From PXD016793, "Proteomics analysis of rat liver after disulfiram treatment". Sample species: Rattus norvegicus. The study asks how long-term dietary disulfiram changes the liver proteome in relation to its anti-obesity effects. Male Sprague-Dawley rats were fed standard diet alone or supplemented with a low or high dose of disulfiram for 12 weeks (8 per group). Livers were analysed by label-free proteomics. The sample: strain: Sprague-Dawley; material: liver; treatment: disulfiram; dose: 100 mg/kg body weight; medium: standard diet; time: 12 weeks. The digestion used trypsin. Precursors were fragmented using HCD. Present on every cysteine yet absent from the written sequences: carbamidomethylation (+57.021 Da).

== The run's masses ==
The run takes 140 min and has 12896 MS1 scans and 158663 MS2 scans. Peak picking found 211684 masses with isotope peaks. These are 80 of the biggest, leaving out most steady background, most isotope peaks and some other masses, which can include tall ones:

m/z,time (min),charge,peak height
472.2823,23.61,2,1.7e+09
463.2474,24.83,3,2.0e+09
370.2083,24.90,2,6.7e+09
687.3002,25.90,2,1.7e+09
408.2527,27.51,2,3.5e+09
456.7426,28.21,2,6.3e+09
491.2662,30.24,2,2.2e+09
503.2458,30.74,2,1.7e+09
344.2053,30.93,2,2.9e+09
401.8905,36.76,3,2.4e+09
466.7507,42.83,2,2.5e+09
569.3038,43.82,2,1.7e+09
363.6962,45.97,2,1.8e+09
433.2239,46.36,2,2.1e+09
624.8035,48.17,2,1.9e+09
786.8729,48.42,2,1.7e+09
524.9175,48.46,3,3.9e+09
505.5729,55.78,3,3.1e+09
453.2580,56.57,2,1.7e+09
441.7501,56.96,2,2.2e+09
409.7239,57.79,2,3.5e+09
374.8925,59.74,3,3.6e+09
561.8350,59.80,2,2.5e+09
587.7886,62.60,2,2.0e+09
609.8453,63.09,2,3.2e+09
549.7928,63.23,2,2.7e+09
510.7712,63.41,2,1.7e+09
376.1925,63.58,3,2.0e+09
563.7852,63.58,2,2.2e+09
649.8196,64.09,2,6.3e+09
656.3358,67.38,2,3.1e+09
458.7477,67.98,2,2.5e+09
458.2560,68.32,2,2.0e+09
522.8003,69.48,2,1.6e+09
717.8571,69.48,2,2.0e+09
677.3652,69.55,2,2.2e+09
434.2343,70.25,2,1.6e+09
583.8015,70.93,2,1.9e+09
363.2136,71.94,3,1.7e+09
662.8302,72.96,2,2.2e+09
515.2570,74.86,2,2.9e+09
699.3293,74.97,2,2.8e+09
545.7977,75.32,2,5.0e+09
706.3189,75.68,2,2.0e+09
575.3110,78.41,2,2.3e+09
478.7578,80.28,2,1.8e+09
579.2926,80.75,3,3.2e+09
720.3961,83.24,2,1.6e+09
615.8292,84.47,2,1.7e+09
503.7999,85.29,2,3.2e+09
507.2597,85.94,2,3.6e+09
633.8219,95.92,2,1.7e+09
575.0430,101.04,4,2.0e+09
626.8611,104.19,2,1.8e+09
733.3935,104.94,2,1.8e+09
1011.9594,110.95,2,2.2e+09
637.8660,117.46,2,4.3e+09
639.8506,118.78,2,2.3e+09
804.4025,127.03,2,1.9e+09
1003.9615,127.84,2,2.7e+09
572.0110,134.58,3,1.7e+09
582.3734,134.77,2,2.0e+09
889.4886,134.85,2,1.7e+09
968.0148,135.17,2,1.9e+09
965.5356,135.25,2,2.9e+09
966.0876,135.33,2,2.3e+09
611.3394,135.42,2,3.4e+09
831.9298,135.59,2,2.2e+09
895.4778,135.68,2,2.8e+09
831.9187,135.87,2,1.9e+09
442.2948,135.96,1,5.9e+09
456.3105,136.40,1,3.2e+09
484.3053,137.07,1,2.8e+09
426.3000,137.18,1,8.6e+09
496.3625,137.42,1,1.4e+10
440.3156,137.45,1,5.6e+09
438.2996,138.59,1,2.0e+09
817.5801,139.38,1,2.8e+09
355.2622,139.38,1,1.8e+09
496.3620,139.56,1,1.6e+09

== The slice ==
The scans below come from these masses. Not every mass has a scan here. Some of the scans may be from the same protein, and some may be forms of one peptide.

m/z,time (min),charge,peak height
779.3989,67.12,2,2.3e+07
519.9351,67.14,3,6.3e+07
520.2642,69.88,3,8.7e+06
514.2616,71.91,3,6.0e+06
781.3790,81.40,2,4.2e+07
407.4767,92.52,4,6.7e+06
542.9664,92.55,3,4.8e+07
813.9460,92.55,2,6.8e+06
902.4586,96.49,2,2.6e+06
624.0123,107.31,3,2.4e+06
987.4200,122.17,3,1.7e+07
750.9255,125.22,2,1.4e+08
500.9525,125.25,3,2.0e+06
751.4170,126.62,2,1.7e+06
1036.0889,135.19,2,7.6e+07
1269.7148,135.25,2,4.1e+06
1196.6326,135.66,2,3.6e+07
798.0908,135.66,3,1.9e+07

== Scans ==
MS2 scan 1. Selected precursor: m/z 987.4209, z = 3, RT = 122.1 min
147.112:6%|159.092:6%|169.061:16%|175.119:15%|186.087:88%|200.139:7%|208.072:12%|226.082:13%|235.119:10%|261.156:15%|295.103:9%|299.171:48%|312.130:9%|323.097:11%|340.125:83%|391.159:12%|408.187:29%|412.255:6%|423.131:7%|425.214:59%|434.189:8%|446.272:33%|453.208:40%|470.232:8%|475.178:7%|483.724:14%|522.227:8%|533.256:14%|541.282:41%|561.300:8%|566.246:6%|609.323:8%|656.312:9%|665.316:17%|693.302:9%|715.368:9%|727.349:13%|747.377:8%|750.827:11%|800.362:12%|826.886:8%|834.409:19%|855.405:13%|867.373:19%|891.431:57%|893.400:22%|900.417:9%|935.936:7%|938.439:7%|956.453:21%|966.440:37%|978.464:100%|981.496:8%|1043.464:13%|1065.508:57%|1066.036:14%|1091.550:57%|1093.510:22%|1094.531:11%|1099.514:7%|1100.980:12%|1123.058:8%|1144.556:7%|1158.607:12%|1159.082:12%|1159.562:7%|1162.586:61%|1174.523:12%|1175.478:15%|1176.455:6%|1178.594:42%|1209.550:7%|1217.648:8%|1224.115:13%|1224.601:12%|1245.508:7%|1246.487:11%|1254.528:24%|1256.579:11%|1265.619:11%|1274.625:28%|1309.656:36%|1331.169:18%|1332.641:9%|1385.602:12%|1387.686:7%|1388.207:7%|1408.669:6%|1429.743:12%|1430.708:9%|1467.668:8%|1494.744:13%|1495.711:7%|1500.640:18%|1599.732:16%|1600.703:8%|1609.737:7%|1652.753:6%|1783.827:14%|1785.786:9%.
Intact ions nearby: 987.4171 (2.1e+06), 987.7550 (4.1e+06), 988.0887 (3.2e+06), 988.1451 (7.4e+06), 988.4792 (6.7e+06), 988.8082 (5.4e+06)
Best match: [Gln->pyro-Glu]-QNNICFDNWWVDEYHTQADHSAAR
Conf.: almost certain, 99%
Protein: Alpha-1-macroglobulin (A1m, Q63041)
Fragment annotation:
159.09,imm. W
175.12,y1
208.07,b2-H2O
226.08,b2
312.13,a3
323.10,b3-NH3
340.13,b3
423.13,internal CFD
425.21,a4
453.21,b4
541.28,y5
656.31,y6
693.30,y12(2+)
727.35,y7
750.83,y13(2+)
800.36,y14(2+)
855.41,y8
893.40,y15(2+)
938.44,y9-H2O
956.45,y9
1043.46,y17(2+)
1093.51,y10
1100.98,y18(2+)
1174.52,y19(2+)
1245.51,y20-H2O(2+)
1254.53,y20(2+)
1256.58,y11
1385.60,y12
1500.64,y13
1599.73,y14
1785.79,y15
Probably mixed in: GHSHFVSDVVISSDGQFALSGSWDGTLR, charge 3, m/z 987.81; its peaks: y4 446.27, y5 561.30, b5 566.25, b6 665.32, y6 747.38, y7 834.41, b8 867.37, y8 891.43, b9 966.44, y9 978.46, b10 1065.51, y10 1091.55, y11 1162.59, b11 1178.59, b12 1265.62, y12 1309.66, y17 1783.83

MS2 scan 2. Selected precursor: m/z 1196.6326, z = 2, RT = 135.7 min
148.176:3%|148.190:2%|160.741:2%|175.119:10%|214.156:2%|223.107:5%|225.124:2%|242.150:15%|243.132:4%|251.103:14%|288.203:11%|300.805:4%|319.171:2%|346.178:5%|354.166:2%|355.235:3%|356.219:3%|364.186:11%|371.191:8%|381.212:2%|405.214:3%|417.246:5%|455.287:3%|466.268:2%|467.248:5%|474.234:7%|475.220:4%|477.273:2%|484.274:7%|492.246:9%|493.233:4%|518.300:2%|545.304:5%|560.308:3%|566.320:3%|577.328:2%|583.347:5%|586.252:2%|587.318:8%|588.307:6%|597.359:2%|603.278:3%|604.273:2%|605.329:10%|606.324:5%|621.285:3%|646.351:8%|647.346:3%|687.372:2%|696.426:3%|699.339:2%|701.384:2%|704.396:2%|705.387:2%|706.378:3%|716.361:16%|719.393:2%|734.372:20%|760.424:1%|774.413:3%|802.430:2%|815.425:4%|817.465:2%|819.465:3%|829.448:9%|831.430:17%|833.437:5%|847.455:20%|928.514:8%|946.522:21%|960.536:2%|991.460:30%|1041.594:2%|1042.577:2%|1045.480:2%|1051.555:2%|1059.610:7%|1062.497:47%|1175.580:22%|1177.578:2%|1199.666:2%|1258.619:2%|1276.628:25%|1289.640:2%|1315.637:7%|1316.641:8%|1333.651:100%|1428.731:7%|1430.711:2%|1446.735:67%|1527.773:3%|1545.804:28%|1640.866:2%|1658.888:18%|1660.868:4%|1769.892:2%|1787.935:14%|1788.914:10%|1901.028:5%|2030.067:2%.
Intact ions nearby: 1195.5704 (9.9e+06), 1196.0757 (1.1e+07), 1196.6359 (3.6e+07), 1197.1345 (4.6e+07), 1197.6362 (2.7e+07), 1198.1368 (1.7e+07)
Best match: SYIQLELVLGTLACGQTQEIR
Conf.: almost certain, 99%
Protein: Alpha-1-macroglobulin (A1m, Q63041)
Fragment annotation:
175.12,y1
214.16,internal IQ-CO
223.11,a2
225.12,internal LE-H2O
242.15,internal IQ
243.13,internal LE
251.10,b2
288.20,y2
346.18,b3-H2O
355.24,internal IQL
356.22,internal LEL
364.19,b3
371.19,internal QLE
405.21,internal YIQ
417.25,y3
455.29,internal LELV
474.23,b4-H2O
475.22,b4-NH3
484.27,internal IQLE
492.25,b4
518.30,internal YIQL
545.30,y4
587.32,b5-H2O
605.33,b5
646.35,y5
706.38,a6
716.36,b6-H2O
734.37,b6
774.41,y6
819.47,a7
829.45,b7-H2O
831.43,y7
847.46,b7
928.51,b8-H2O
946.52,b8
991.46,y8
1041.59,b9-H2O
1042.58,b9-NH3
1045.48,y9-NH3
1059.61,b9
1062.50,y9
1175.58,y10
1199.67,b11-H2O
1258.62,y11-H2O
1276.63,y11
1315.64,y12-H2O
1316.64,y12-H2O isotope
1333.65,y12
1428.73,y13-H2O
1446.74,y13
1545.80,y14
1640.87,y15-H2O
1658.89,y15
1787.94,y16
1901.03,y17

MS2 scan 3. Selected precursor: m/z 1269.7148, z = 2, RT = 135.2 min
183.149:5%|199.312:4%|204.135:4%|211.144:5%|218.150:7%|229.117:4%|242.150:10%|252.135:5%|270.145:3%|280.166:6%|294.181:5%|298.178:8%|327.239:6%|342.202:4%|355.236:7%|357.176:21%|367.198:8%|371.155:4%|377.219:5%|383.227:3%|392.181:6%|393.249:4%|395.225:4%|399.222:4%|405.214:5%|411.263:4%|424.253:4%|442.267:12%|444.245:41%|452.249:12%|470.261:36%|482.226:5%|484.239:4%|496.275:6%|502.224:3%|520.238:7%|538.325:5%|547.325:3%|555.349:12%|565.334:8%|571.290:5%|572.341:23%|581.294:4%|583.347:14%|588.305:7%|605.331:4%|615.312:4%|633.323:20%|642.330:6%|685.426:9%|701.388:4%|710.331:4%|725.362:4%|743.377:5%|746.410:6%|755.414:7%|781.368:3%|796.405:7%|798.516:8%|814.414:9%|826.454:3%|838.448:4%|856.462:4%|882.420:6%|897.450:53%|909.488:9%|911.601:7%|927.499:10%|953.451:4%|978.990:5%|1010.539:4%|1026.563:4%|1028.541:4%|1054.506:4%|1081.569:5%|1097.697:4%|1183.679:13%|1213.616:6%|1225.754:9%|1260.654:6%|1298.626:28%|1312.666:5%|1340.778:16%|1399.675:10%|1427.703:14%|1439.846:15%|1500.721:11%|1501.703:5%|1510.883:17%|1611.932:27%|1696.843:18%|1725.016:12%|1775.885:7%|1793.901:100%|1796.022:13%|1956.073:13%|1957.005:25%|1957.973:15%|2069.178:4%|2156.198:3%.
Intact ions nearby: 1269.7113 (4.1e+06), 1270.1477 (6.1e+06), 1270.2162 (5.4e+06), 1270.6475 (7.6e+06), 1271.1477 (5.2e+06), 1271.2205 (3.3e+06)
Best match: ATPLSLCALTAVDQSVLLLKPEAK
Conf.: almost certain, 99%
Protein: Alpha-1-macroglobulin (A1m, Q63041)
Fragment annotation:
183.15,internal PL-CO
211.14,internal PL
218.15,y2
242.15,a3
252.14,b3-H2O
270.15,b3
280.17,internal PLS-H2O
298.18,internal PLS
355.24,a4
383.23,b4
399.22,internal TPLS
411.26,internal PLSL
442.27,a5
444.25,y4
452.25,b5-H2O
470.26,b5
555.35,a6
565.33,b6-H2O
571.29,internal PLSLC
572.34,y5
583.35,b6
642.33,internal PLSLCA
685.43,y6
725.36,b7-H2O
743.38,b7
796.41,b8-H2O
798.52,y7
814.41,b8
909.49,b9-H2O
911.60,y8
927.50,b9
1010.54,b10-H2O
1028.54,b10
1081.57,b11-H2O
1097.70,y10
1183.68,y22(2+)
1225.75,y11
1340.78,y12
1439.85,y13
1510.88,y14
1611.93,y15
1725.02,y16
1956.07,y18
2069.18,y19
2156.20,y20

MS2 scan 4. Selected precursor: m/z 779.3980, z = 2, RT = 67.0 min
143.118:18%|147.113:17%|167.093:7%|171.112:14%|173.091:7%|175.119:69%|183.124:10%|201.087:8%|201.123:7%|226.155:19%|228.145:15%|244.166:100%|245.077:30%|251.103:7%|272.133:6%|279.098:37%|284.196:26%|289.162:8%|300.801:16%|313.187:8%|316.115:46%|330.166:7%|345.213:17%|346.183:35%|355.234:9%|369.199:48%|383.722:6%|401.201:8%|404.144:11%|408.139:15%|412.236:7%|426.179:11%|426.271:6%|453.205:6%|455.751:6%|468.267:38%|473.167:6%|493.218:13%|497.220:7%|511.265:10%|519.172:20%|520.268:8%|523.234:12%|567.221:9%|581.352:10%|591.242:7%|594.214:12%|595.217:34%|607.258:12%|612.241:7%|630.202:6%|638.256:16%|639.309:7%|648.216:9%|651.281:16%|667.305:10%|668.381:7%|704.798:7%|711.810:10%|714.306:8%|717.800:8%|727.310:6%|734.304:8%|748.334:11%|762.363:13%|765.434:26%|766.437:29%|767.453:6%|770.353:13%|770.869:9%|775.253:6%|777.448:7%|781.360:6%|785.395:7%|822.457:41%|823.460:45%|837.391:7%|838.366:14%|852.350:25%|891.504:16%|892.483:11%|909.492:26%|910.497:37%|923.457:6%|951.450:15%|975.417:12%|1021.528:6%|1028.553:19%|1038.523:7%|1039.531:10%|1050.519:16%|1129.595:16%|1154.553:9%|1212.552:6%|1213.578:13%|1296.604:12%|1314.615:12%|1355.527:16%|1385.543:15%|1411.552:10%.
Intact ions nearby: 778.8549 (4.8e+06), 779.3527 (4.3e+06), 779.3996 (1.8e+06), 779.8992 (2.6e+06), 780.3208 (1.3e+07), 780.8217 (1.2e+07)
Best match: AEDITHNGIVYTPK
Conf.: almost certain, 99%
Protein: Alpha-1-macroglobulin (A1m, Q63041)
Fragment annotation:
147.11,y1
173.09,a2
201.09,b2
226.16,y2-H2O
244.17,y2
316.12,b3
330.17,internal DIT
345.21,y3
639.31,a6
667.31,b6
777.45,y7
838.37,b8
923.46,a9
951.45,b9
1028.55,y9
1050.52,b10
1129.60,y10
1213.58,b11
1314.62,b12

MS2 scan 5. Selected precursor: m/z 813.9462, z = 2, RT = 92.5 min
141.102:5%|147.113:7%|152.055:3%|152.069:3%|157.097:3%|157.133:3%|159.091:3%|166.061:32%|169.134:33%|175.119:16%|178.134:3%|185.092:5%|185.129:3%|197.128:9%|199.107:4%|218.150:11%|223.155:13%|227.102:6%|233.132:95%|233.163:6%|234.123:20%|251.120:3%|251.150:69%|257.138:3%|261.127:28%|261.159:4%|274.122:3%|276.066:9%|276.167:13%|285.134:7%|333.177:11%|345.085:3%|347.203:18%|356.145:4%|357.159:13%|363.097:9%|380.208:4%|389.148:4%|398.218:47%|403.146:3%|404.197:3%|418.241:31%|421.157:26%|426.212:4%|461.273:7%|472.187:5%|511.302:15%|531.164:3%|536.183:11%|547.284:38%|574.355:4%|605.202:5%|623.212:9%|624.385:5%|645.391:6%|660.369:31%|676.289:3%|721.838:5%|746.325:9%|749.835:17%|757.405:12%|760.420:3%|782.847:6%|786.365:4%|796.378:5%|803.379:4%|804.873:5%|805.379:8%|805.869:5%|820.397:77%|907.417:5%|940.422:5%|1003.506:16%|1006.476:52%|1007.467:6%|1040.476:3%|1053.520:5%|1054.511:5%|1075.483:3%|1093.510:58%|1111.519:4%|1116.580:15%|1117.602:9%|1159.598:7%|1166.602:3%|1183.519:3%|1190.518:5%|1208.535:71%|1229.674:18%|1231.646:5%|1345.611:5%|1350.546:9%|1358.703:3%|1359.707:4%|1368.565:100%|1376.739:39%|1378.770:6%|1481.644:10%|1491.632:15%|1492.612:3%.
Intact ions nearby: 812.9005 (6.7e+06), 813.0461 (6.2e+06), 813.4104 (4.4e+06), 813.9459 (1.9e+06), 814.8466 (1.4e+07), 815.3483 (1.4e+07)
Best match: IHFLLNEDALKDAK
Conf.: almost certain, 99%
Protein: Alpha-1-macroglobulin (A1m, Q63041)
Fragment annotation:
147.11,y1
218.15,y2
223.16,a2
251.15,b2
333.18,y3
380.21,b3-H2O
398.22,b3
461.27,y4
511.30,b4
574.36,y5
624.39,b5
645.39,y6
757.41,y13(2+)
760.42,y7
1003.51,y9
1116.58,y10
1229.67,y11
1359.71,y12-NH3
1376.74,y12
Probably mixed in: M[Oxidation]LCDSWCIEAATR, charge 2, m/z 814.85; its peaks: y1 175.12, b2 261.13, y2 276.17, y3 347.20, y4 418.24, b3 421.16, b4 536.18, y5 547.28, b5 623.21, y6 660.37, y7 820.40, y8 1006.48, y9 1093.51, y10 1208.54, y11 1368.57, y12 1481.64

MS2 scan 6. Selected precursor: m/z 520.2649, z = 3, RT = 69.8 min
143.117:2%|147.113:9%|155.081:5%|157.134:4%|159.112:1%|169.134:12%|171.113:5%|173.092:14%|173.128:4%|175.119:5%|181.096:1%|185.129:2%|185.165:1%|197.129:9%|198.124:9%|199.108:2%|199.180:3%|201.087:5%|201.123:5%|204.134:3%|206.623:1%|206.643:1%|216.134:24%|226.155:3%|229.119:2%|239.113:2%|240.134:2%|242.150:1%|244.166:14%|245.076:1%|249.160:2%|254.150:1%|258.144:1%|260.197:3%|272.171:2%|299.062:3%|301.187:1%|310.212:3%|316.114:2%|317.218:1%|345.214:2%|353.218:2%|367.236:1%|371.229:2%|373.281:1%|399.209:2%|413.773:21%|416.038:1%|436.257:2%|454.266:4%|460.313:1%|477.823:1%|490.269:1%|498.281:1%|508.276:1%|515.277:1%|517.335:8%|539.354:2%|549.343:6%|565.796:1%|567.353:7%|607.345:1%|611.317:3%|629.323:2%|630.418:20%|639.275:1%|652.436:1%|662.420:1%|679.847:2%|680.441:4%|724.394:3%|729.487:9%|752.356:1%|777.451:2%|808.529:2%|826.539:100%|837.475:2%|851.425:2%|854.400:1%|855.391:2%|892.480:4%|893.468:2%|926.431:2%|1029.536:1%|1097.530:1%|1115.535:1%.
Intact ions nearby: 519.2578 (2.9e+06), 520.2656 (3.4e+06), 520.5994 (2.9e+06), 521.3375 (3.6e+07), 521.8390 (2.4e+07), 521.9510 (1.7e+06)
Against scan 4, the neutral mass is about 0.99 Da heavier. Shared peaks include scan 4's b2, b3, y1, y2, y3 and y7. Shifted by that mass: that scan's y9 to 1029.54.
Best match: AEDITHN[Deamidated]GIVYTPK
Conf.: highly likely, 90%
Protein: Alpha-1-macroglobulin (A1m, Q63041)
Fragment annotation:
147.11,y1
173.09,a2
201.09,b2
226.16,y2-H2O
244.17,y2
316.11,b3
345.21,y3
490.27,y4-H2O
508.28,y4
515.28,y9(2+)
565.80,y10(2+)
607.35,y5
679.85,y12(2+)
777.45,y7
892.48,y8
1029.54,y9

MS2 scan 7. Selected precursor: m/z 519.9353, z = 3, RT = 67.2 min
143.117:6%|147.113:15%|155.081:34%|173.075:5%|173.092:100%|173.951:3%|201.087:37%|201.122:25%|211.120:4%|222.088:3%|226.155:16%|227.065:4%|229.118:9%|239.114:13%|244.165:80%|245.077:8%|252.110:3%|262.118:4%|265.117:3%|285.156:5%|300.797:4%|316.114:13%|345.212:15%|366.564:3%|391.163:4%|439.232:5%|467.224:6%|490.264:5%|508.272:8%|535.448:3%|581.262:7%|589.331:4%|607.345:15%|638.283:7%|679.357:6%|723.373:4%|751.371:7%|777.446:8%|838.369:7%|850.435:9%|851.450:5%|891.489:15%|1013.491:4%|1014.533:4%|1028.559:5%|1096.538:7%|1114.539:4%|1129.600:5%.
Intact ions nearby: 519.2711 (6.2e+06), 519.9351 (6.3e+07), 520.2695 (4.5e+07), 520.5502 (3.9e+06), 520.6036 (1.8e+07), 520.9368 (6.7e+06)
Same neutral mass as scan 4, in a different charge state and at about the same time. Recurring here: that scan's b3, b8, y1, y2, y3, y7, y9 and y10.
Best match: AEDITHNGIVYTPK
Conf.: almost certain, 99%
Protein: Alpha-1-macroglobulin (A1m, Q63041)
Fragment annotation:
147.11,y1
173.09,a2
201.09,b2
201.12,internal DI-CO
211.12,internal TH-CO
226.16,y2-H2O
227.07,internal ED-H2O
229.12,internal DI
239.11,internal TH
244.17,y2
245.08,internal ED
252.11,internal HN
265.12,internal YT
285.16,internal NGI
316.11,b3
345.21,y3
467.22,b9-H2O(2+)
490.26,y4-H2O
508.27,y4
589.33,y5-H2O
607.35,y5
679.36,y12(2+)
777.45,y7
838.37,b8
891.49,y8
1028.56,y9
1129.60,y10

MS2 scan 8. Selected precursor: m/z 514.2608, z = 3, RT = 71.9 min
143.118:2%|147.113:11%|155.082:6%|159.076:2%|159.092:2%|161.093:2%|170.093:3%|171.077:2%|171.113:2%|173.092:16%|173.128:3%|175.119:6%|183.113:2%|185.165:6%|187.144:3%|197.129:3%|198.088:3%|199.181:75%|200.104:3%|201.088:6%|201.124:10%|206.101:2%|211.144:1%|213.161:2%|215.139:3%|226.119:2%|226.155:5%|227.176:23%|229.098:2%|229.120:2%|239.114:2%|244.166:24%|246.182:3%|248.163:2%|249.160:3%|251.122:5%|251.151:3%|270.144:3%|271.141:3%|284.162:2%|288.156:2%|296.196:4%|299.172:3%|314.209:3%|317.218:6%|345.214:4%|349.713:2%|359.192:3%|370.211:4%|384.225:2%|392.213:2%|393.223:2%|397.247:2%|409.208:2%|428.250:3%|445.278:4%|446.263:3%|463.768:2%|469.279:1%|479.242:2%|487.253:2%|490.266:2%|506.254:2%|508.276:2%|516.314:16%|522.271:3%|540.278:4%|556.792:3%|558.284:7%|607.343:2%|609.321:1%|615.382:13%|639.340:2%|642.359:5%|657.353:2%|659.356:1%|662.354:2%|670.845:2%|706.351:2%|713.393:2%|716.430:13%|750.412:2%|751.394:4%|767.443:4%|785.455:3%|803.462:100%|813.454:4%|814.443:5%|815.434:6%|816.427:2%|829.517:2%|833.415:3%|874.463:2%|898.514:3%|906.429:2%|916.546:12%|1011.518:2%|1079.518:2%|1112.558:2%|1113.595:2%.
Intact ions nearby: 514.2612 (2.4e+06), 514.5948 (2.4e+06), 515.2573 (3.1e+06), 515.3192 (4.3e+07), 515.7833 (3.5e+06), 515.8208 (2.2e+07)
Best match: AEDITHN[Ammonia-loss]GIVYTPK
Conf.: less likely, 35%
Protein: Alpha-1-macroglobulin (A1m, Q63041), if the peptide is right
Fragment annotation:
147.11,y1
173.09,a2
201.09,b2
226.16,y2-H2O
244.17,y2
345.21,y3
490.27,y4-H2O
508.28,y4
556.79,y10(2+)
607.34,y5
670.85,y12(2+)
874.46,y8
1011.52,y9
1112.56,y10

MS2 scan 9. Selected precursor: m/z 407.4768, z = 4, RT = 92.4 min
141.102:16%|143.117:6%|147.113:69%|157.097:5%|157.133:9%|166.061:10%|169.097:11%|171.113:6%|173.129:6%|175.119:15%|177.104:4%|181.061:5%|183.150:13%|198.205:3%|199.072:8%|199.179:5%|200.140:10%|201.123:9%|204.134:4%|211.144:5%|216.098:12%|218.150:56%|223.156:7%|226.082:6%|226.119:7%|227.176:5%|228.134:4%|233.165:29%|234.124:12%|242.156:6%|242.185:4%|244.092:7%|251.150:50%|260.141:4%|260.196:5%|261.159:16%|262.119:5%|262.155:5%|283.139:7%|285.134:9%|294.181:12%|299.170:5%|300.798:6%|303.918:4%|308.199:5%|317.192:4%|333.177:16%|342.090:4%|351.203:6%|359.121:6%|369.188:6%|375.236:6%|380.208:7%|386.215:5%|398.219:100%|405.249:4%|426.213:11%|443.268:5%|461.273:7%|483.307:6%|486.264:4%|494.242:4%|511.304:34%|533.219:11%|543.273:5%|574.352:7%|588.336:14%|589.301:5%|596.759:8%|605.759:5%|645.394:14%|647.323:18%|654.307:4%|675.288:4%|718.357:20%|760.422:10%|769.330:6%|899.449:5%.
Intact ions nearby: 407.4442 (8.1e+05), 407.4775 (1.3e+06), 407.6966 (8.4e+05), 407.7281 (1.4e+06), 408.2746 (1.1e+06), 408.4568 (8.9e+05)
The same neutral mass as scan 5, at another charge and at about the same time. Shared peaks include scan 5's b4, y1, y2, y3, y4, y5, y6 and y7.
Best match: IHFLLNEDALKDAK
Conf.: almost certain, 99%
Protein: Alpha-1-macroglobulin (A1m, Q63041)
Fragment annotation:
147.11,y1
199.18,internal LL-CO
200.14,y2-H2O
201.12,y2-NH3
216.10,internal NE-CO
218.15,y2
223.16,a2
226.08,internal NE-H2O
227.18,internal LL
228.13,internal LN
233.17,internal FL-CO
242.19,internal LK
244.09,internal NE
251.15,b2
261.16,internal FL
285.13,internal HF
333.18,y3
359.12,internal NED
380.21,b3-H2O
398.22,b3
461.27,y4
483.31,a4
511.30,b4
574.35,y5
645.39,y6
760.42,y7

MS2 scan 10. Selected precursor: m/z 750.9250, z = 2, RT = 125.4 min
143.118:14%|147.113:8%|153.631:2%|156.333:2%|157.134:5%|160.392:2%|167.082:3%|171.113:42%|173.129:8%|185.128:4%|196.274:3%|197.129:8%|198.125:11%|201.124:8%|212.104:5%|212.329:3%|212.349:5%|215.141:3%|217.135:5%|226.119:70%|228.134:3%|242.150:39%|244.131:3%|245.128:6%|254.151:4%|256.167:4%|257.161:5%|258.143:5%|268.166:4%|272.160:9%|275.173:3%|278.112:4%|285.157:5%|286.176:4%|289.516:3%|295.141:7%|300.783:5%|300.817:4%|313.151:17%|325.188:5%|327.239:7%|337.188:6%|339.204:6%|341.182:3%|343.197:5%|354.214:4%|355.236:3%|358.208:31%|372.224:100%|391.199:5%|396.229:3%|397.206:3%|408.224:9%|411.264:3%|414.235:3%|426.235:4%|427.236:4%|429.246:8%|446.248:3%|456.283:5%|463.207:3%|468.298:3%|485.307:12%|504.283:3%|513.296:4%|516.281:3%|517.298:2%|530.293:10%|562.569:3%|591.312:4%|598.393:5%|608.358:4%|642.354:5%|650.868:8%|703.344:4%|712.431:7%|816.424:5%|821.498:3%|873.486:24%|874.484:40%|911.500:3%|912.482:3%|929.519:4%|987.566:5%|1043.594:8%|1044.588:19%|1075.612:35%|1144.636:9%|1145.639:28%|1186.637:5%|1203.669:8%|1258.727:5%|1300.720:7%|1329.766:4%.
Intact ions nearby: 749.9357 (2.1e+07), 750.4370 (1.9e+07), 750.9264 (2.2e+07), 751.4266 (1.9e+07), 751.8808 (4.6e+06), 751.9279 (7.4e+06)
Best match: LSPQSIYNLLPQK
Conf.: almost certain, 99%
Protein: Alpha-1-macroglobulin (A1m, Q63041)
Fragment annotation:
147.11,y1
173.13,a2
201.12,b2
257.16,y2-H2O
258.14,y2-NH3
275.17,y2
295.14,internal SPQ-H2O
313.15,internal SPQ
339.20,internal LPQ
354.21,y3-H2O
372.22,y3
391.20,internal IYN
408.22,b4-H2O
426.24,b4
485.31,y4
504.28,internal IYNL
598.39,y5
642.35,y11-NH3(2+)
650.87,y11(2+)
703.34,internal PQSIYN
712.43,y6
1075.61,y9
1186.64,y10-NH3
1203.67,y10
1300.72,y11

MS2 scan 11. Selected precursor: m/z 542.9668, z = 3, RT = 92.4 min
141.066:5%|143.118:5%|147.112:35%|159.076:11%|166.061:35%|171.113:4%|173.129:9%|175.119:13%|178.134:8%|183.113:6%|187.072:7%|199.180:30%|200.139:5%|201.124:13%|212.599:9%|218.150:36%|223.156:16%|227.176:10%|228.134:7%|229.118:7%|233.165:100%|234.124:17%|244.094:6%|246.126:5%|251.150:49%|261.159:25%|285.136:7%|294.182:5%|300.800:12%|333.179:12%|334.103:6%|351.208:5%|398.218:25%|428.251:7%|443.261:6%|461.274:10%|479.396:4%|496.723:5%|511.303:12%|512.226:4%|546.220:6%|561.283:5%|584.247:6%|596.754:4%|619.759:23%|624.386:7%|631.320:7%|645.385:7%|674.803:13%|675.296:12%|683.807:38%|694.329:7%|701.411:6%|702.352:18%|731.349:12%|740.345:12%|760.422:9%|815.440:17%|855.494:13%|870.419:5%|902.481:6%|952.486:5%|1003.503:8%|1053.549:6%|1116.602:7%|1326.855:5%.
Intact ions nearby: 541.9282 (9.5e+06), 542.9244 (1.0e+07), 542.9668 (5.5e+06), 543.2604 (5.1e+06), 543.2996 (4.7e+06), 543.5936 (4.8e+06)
The same neutral mass as scan 9, at another charge and at about the same time. Recurring here: scan 9's b3, b4, y1, y2, y3, y4, y6 and y7.
Best match: IHFLLNEDALKDAK
Conf.: almost certain, 99%
Protein: Alpha-1-macroglobulin (A1m, Q63041)
Fragment annotation:
147.11,y1
200.14,y2-H2O
201.12,y2-NH3
218.15,y2
223.16,a2
251.15,b2
333.18,y3
398.22,b3
428.25,internal DALK
443.26,y4-H2O
461.27,y4
511.30,b4
624.39,b5
645.39,y6
760.42,y7
1003.50,y9
1053.55,b9
1116.60,y10

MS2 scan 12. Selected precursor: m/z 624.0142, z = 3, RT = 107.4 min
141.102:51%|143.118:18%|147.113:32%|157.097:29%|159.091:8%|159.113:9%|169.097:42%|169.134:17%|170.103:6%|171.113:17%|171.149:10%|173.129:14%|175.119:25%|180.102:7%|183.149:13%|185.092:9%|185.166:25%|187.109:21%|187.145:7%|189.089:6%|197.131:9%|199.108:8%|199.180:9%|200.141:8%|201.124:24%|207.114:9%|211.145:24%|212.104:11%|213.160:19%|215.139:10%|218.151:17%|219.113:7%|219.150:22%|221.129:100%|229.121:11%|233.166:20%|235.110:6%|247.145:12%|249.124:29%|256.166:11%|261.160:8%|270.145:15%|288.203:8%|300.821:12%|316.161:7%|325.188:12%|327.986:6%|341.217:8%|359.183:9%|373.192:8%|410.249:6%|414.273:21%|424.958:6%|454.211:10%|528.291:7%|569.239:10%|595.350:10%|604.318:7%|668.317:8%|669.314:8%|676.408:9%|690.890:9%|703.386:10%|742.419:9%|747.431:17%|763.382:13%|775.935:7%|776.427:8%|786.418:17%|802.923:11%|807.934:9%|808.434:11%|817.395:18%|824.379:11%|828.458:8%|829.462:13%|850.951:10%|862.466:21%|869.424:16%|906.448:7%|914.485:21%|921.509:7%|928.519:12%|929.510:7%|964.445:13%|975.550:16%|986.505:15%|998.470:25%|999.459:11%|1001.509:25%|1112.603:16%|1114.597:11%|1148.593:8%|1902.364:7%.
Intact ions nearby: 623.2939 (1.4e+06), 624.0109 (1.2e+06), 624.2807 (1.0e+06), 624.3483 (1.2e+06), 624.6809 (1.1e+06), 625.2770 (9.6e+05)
Best match: GVVSFPIRVEPGM[Oxidation]APVAK
Conf.: highly likely, 90%
Protein: Alpha-1-macroglobulin (A1m, Q63041)
Fragment annotation:
147.11,y1
157.10,b2
159.11,y3(2+)
200.14,y2-H2O
201.12,y2-NH3
218.15,y2
256.17,b3
325.19,b4-H2O
414.27,y4
690.89,y13(2+)
775.94,y15-CH4SO(2+)
786.42,y8
807.93,y15(2+)
808.43,y15(2+) isotope
862.47,b17(2+)

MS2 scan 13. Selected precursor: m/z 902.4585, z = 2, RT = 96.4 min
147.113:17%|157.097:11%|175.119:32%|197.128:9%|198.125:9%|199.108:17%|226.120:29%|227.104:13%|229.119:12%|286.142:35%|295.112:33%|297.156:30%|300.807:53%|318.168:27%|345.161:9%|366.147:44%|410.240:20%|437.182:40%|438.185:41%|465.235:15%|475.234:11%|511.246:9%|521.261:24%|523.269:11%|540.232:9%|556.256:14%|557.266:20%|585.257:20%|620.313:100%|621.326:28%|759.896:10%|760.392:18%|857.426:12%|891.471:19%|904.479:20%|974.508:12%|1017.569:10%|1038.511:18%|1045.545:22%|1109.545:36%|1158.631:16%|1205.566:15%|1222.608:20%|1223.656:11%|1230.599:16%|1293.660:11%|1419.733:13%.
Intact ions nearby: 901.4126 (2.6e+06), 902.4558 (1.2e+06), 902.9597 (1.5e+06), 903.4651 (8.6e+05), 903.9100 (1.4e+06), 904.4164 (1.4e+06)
Best match: VGEPQALAM[Oxidation]SAIPGAGYR
Conf.: almost certain, 99%
Protein: Alpha-1-macroglobulin (A1m, Q63041)
Fragment annotation:
157.10,b2
175.12,y1
226.12,internal PGA
286.14,b3
297.16,internal PQA
410.24,internal PQAL
511.25,b5
523.27,y5
620.31,y6
759.90,y15(2+)
891.47,y9
974.51,y10-CH4SO
1038.51,y10
1045.55,y11-CH4SO
1109.55,y11
1158.63,y12-CH4SO
1222.61,y12
1293.66,y13

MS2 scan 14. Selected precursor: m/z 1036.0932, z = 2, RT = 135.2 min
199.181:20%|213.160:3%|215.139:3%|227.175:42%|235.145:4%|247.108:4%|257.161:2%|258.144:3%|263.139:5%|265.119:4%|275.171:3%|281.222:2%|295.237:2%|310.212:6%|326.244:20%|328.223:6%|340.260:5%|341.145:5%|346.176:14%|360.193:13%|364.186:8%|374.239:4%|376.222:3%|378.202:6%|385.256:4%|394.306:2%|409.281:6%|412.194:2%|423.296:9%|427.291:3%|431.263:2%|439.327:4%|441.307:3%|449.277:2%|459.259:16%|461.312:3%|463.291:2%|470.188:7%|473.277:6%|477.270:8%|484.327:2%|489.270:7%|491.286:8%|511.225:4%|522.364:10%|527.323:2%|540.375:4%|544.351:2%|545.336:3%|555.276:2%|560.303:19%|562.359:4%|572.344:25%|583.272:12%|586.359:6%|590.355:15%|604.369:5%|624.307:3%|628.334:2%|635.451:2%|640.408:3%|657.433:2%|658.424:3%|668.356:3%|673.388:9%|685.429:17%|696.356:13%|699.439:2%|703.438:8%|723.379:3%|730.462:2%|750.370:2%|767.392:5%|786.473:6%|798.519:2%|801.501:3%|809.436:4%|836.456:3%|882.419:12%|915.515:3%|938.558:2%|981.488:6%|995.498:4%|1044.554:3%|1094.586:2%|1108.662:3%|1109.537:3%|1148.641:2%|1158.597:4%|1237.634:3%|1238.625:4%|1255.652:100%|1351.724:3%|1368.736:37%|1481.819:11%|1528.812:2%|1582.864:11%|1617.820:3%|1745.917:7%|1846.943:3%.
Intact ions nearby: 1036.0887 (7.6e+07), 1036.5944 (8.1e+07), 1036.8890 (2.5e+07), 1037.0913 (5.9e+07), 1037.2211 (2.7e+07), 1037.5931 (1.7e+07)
Best match: LIVYTILPNEELIADVQK
Conf.: almost certain, 99%
Protein: Alpha-1-macroglobulin (A1m, Q63041)
Fragment annotation:
199.18,a2
213.16,internal IV
215.14,internal TI
227.18,b2
235.15,internal VY-CO
247.11,internal YT-H2O
257.16,y2-H2O
258.14,y2-NH3
263.14,internal VY
265.12,internal YT
275.17,y2
310.21,internal TIL-H2O
326.24,b3
328.22,internal TIL
341.15,internal PNE
346.18,internal VYT-H2O
360.19,internal YTI-H2O
364.19,internal VYT
374.24,y3
376.22,internal IVY
378.20,internal YTI
470.19,internal PNEE
477.27,internal IVYT
489.27,y4
491.29,internal YTIL
560.30,y5
562.36,a5
572.34,b5-H2O
583.27,internal PNEEL
590.36,b5
628.33,y11(2+)
673.39,y6
685.43,b6-H2O
696.36,internal PNEELI
703.44,b6
786.47,y7
798.52,b7-H2O
915.52,y8
1044.55,y9
1158.60,y10
1237.63,y11-H2O
1238.63,y11-NH3
1255.65,y11
1368.74,y12
1481.82,y13
1582.86,y14
1745.92,y15

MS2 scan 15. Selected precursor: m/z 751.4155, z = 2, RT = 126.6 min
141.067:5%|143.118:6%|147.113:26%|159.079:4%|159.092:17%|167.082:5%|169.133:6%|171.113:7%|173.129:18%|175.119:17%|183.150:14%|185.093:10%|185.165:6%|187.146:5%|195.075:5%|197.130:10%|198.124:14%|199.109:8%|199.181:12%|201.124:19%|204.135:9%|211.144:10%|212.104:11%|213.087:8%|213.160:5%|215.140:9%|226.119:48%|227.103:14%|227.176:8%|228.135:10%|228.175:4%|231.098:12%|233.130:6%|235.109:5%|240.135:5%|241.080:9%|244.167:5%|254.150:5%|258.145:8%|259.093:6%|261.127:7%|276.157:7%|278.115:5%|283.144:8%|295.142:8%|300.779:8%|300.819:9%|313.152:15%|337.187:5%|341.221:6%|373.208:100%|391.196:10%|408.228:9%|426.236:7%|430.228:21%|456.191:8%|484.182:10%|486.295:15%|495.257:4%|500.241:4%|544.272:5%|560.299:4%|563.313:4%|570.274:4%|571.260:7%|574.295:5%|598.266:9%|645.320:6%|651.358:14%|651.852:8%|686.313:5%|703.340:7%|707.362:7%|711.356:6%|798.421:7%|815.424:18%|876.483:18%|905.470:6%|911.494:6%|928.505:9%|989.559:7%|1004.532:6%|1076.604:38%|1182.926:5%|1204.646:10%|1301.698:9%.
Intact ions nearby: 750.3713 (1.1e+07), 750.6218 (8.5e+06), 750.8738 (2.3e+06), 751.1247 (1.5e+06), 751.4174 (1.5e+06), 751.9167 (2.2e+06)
Relative to scan 10, this peptide measures about 0.98 Da heavier. Recurring here: that scan's b2, b4 and y1. Shifted by that mass: scan 10's y2 to 276.16, y3 to 373.21, y4 to 486.30, y9 to 1076.60, y10 to 1204.65.
Best match: LSPQSIYNLLPQ[Deamidated]K
Conf.: almost certain, 99%
Protein: Alpha-1-macroglobulin (A1m, Q63041)
Fragment annotation:
147.11,y1
173.13,a2
201.12,b2
258.15,y2-H2O
276.16,y2
295.14,internal SPQ-H2O
313.15,internal SPQ
341.22,internal NLL
373.21,y3
391.20,internal IYN
408.23,b4-H2O
426.24,b4
430.23,y7-NH3(2+)
486.30,y4
495.26,b5-H2O
651.36,y11(2+)
703.34,internal PQSIYN
876.48,y7
989.56,y8
1076.60,y9
1204.65,y10
1301.70,y11

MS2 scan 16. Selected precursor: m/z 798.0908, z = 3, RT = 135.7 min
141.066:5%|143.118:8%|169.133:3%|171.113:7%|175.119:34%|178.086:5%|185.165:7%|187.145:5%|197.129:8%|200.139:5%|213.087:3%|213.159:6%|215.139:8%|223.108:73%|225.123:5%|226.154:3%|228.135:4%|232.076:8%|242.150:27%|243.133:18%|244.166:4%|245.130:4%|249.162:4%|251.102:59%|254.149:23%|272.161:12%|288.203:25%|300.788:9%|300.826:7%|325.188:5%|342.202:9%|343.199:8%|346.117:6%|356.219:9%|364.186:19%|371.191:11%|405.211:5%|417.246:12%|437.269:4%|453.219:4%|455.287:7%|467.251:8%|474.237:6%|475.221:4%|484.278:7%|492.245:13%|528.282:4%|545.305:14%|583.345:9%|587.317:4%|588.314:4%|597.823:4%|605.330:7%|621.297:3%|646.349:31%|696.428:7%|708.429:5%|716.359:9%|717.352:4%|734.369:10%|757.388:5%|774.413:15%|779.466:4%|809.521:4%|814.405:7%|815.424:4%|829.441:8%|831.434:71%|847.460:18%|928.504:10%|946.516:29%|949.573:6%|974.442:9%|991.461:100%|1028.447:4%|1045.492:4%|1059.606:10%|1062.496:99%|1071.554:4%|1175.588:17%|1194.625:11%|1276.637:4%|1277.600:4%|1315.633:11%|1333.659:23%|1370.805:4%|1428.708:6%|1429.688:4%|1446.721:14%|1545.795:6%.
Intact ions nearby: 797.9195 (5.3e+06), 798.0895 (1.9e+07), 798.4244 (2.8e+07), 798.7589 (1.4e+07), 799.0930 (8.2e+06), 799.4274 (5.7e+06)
The same neutral mass as scan 2, at another charge and at about the same time. Shared peaks include scan 2's y7, y8, y9, y10, y11, y12, y13 and y14.
Best match: SYIQLELVLGTLACGQTQEIR
Conf.: almost certain, 99%
Protein: Alpha-1-macroglobulin (A1m, Q63041)
Fragment annotation:
143.12,internal LG-CO
171.11,internal LG
175.12,y1
185.17,internal LV-CO
187.15,internal TL-CO
197.13,internal TL-H2O
213.16,internal LV
215.14,internal TL
223.11,a2
225.12,internal LE-H2O
232.08,internal AC
242.15,internal IQ
243.13,internal LE
251.10,b2
254.15,internal LGT-H2O
272.16,internal LGT
288.20,y2
342.20,internal ELV
343.20,internal GTLA
346.12,internal CGQ
356.22,internal LEL
364.19,b3
371.19,internal QLE
405.21,internal YIQ
417.25,y3
455.29,internal LELV
474.24,b4-H2O
475.22,b4-NH3
484.28,internal IQLE
492.25,b4
528.28,y4-NH3
545.31,y4
587.32,b5-H2O
588.31,b5-NH3
605.33,b5
646.35,y5
716.36,b6-H2O
717.35,b6-NH3
734.37,b6
757.39,y6-NH3
774.41,y6
814.41,y7-NH3
829.44,b7-H2O
831.43,y7
847.46,b7
928.50,b8-H2O
946.52,b8
974.44,y8-NH3
991.46,y8
1059.61,b9
1062.50,y9
1175.59,y10
1276.64,y11
1315.63,y12-H2O
1333.66,y12
1428.71,y13-H2O
1429.69,y13-NH3
1446.72,y13
1545.80,y14

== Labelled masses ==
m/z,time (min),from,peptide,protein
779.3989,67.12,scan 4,AEDITHNGIVYTPK,A1m
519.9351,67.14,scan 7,AEDITHNGIVYTPK,A1m
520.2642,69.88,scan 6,AEDITHN[Deamidated]GIVYTPK,A1m
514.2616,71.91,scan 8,AEDITHN[Ammonia-loss]GIVYTPK (only a guess),"A1m, if the peptide is right"
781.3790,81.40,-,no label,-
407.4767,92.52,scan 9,IHFLLNEDALKDAK,A1m
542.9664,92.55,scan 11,IHFLLNEDALKDAK,A1m
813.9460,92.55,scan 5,IHFLLNEDALKDAK,A1m
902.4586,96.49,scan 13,VGEPQALAM[Oxidation]SAIPGAGYR,A1m
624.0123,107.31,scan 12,GVVSFPIRVEPGM[Oxidation]APVAK,A1m
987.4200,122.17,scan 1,[Gln->pyro-Glu]-QNNICFDNWWVDEYHTQADHSAAR,A1m
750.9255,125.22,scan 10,LSPQSIYNLLPQK,A1m
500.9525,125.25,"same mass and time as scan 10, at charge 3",LSPQSIYNLLPQK,A1m
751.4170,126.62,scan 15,LSPQSIYNLLPQ[Deamidated]K,A1m
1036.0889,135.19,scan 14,LIVYTILPNEELIADVQK,A1m
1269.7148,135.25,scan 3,ATPLSLCALTAVDQSVLLLKPEAK,A1m
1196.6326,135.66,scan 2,SYIQLELVLGTLACGQTQEIR,A1m
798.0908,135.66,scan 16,SYIQLELVLGTLACGQTQEIR,A1m

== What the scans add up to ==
- Scans 1, 2, 3, 4, 5, 6, 7, 9, 10, 11, 12, 13, 14, 15 and 16: 9 peptides of Alpha-1-macroglobulin (A1m, Q63041). These scans cover residues 426-449, 456-490, 521-556, 588-624, 645-658 and 701-718 of its 1500 residues. Scan 8 may belong here too.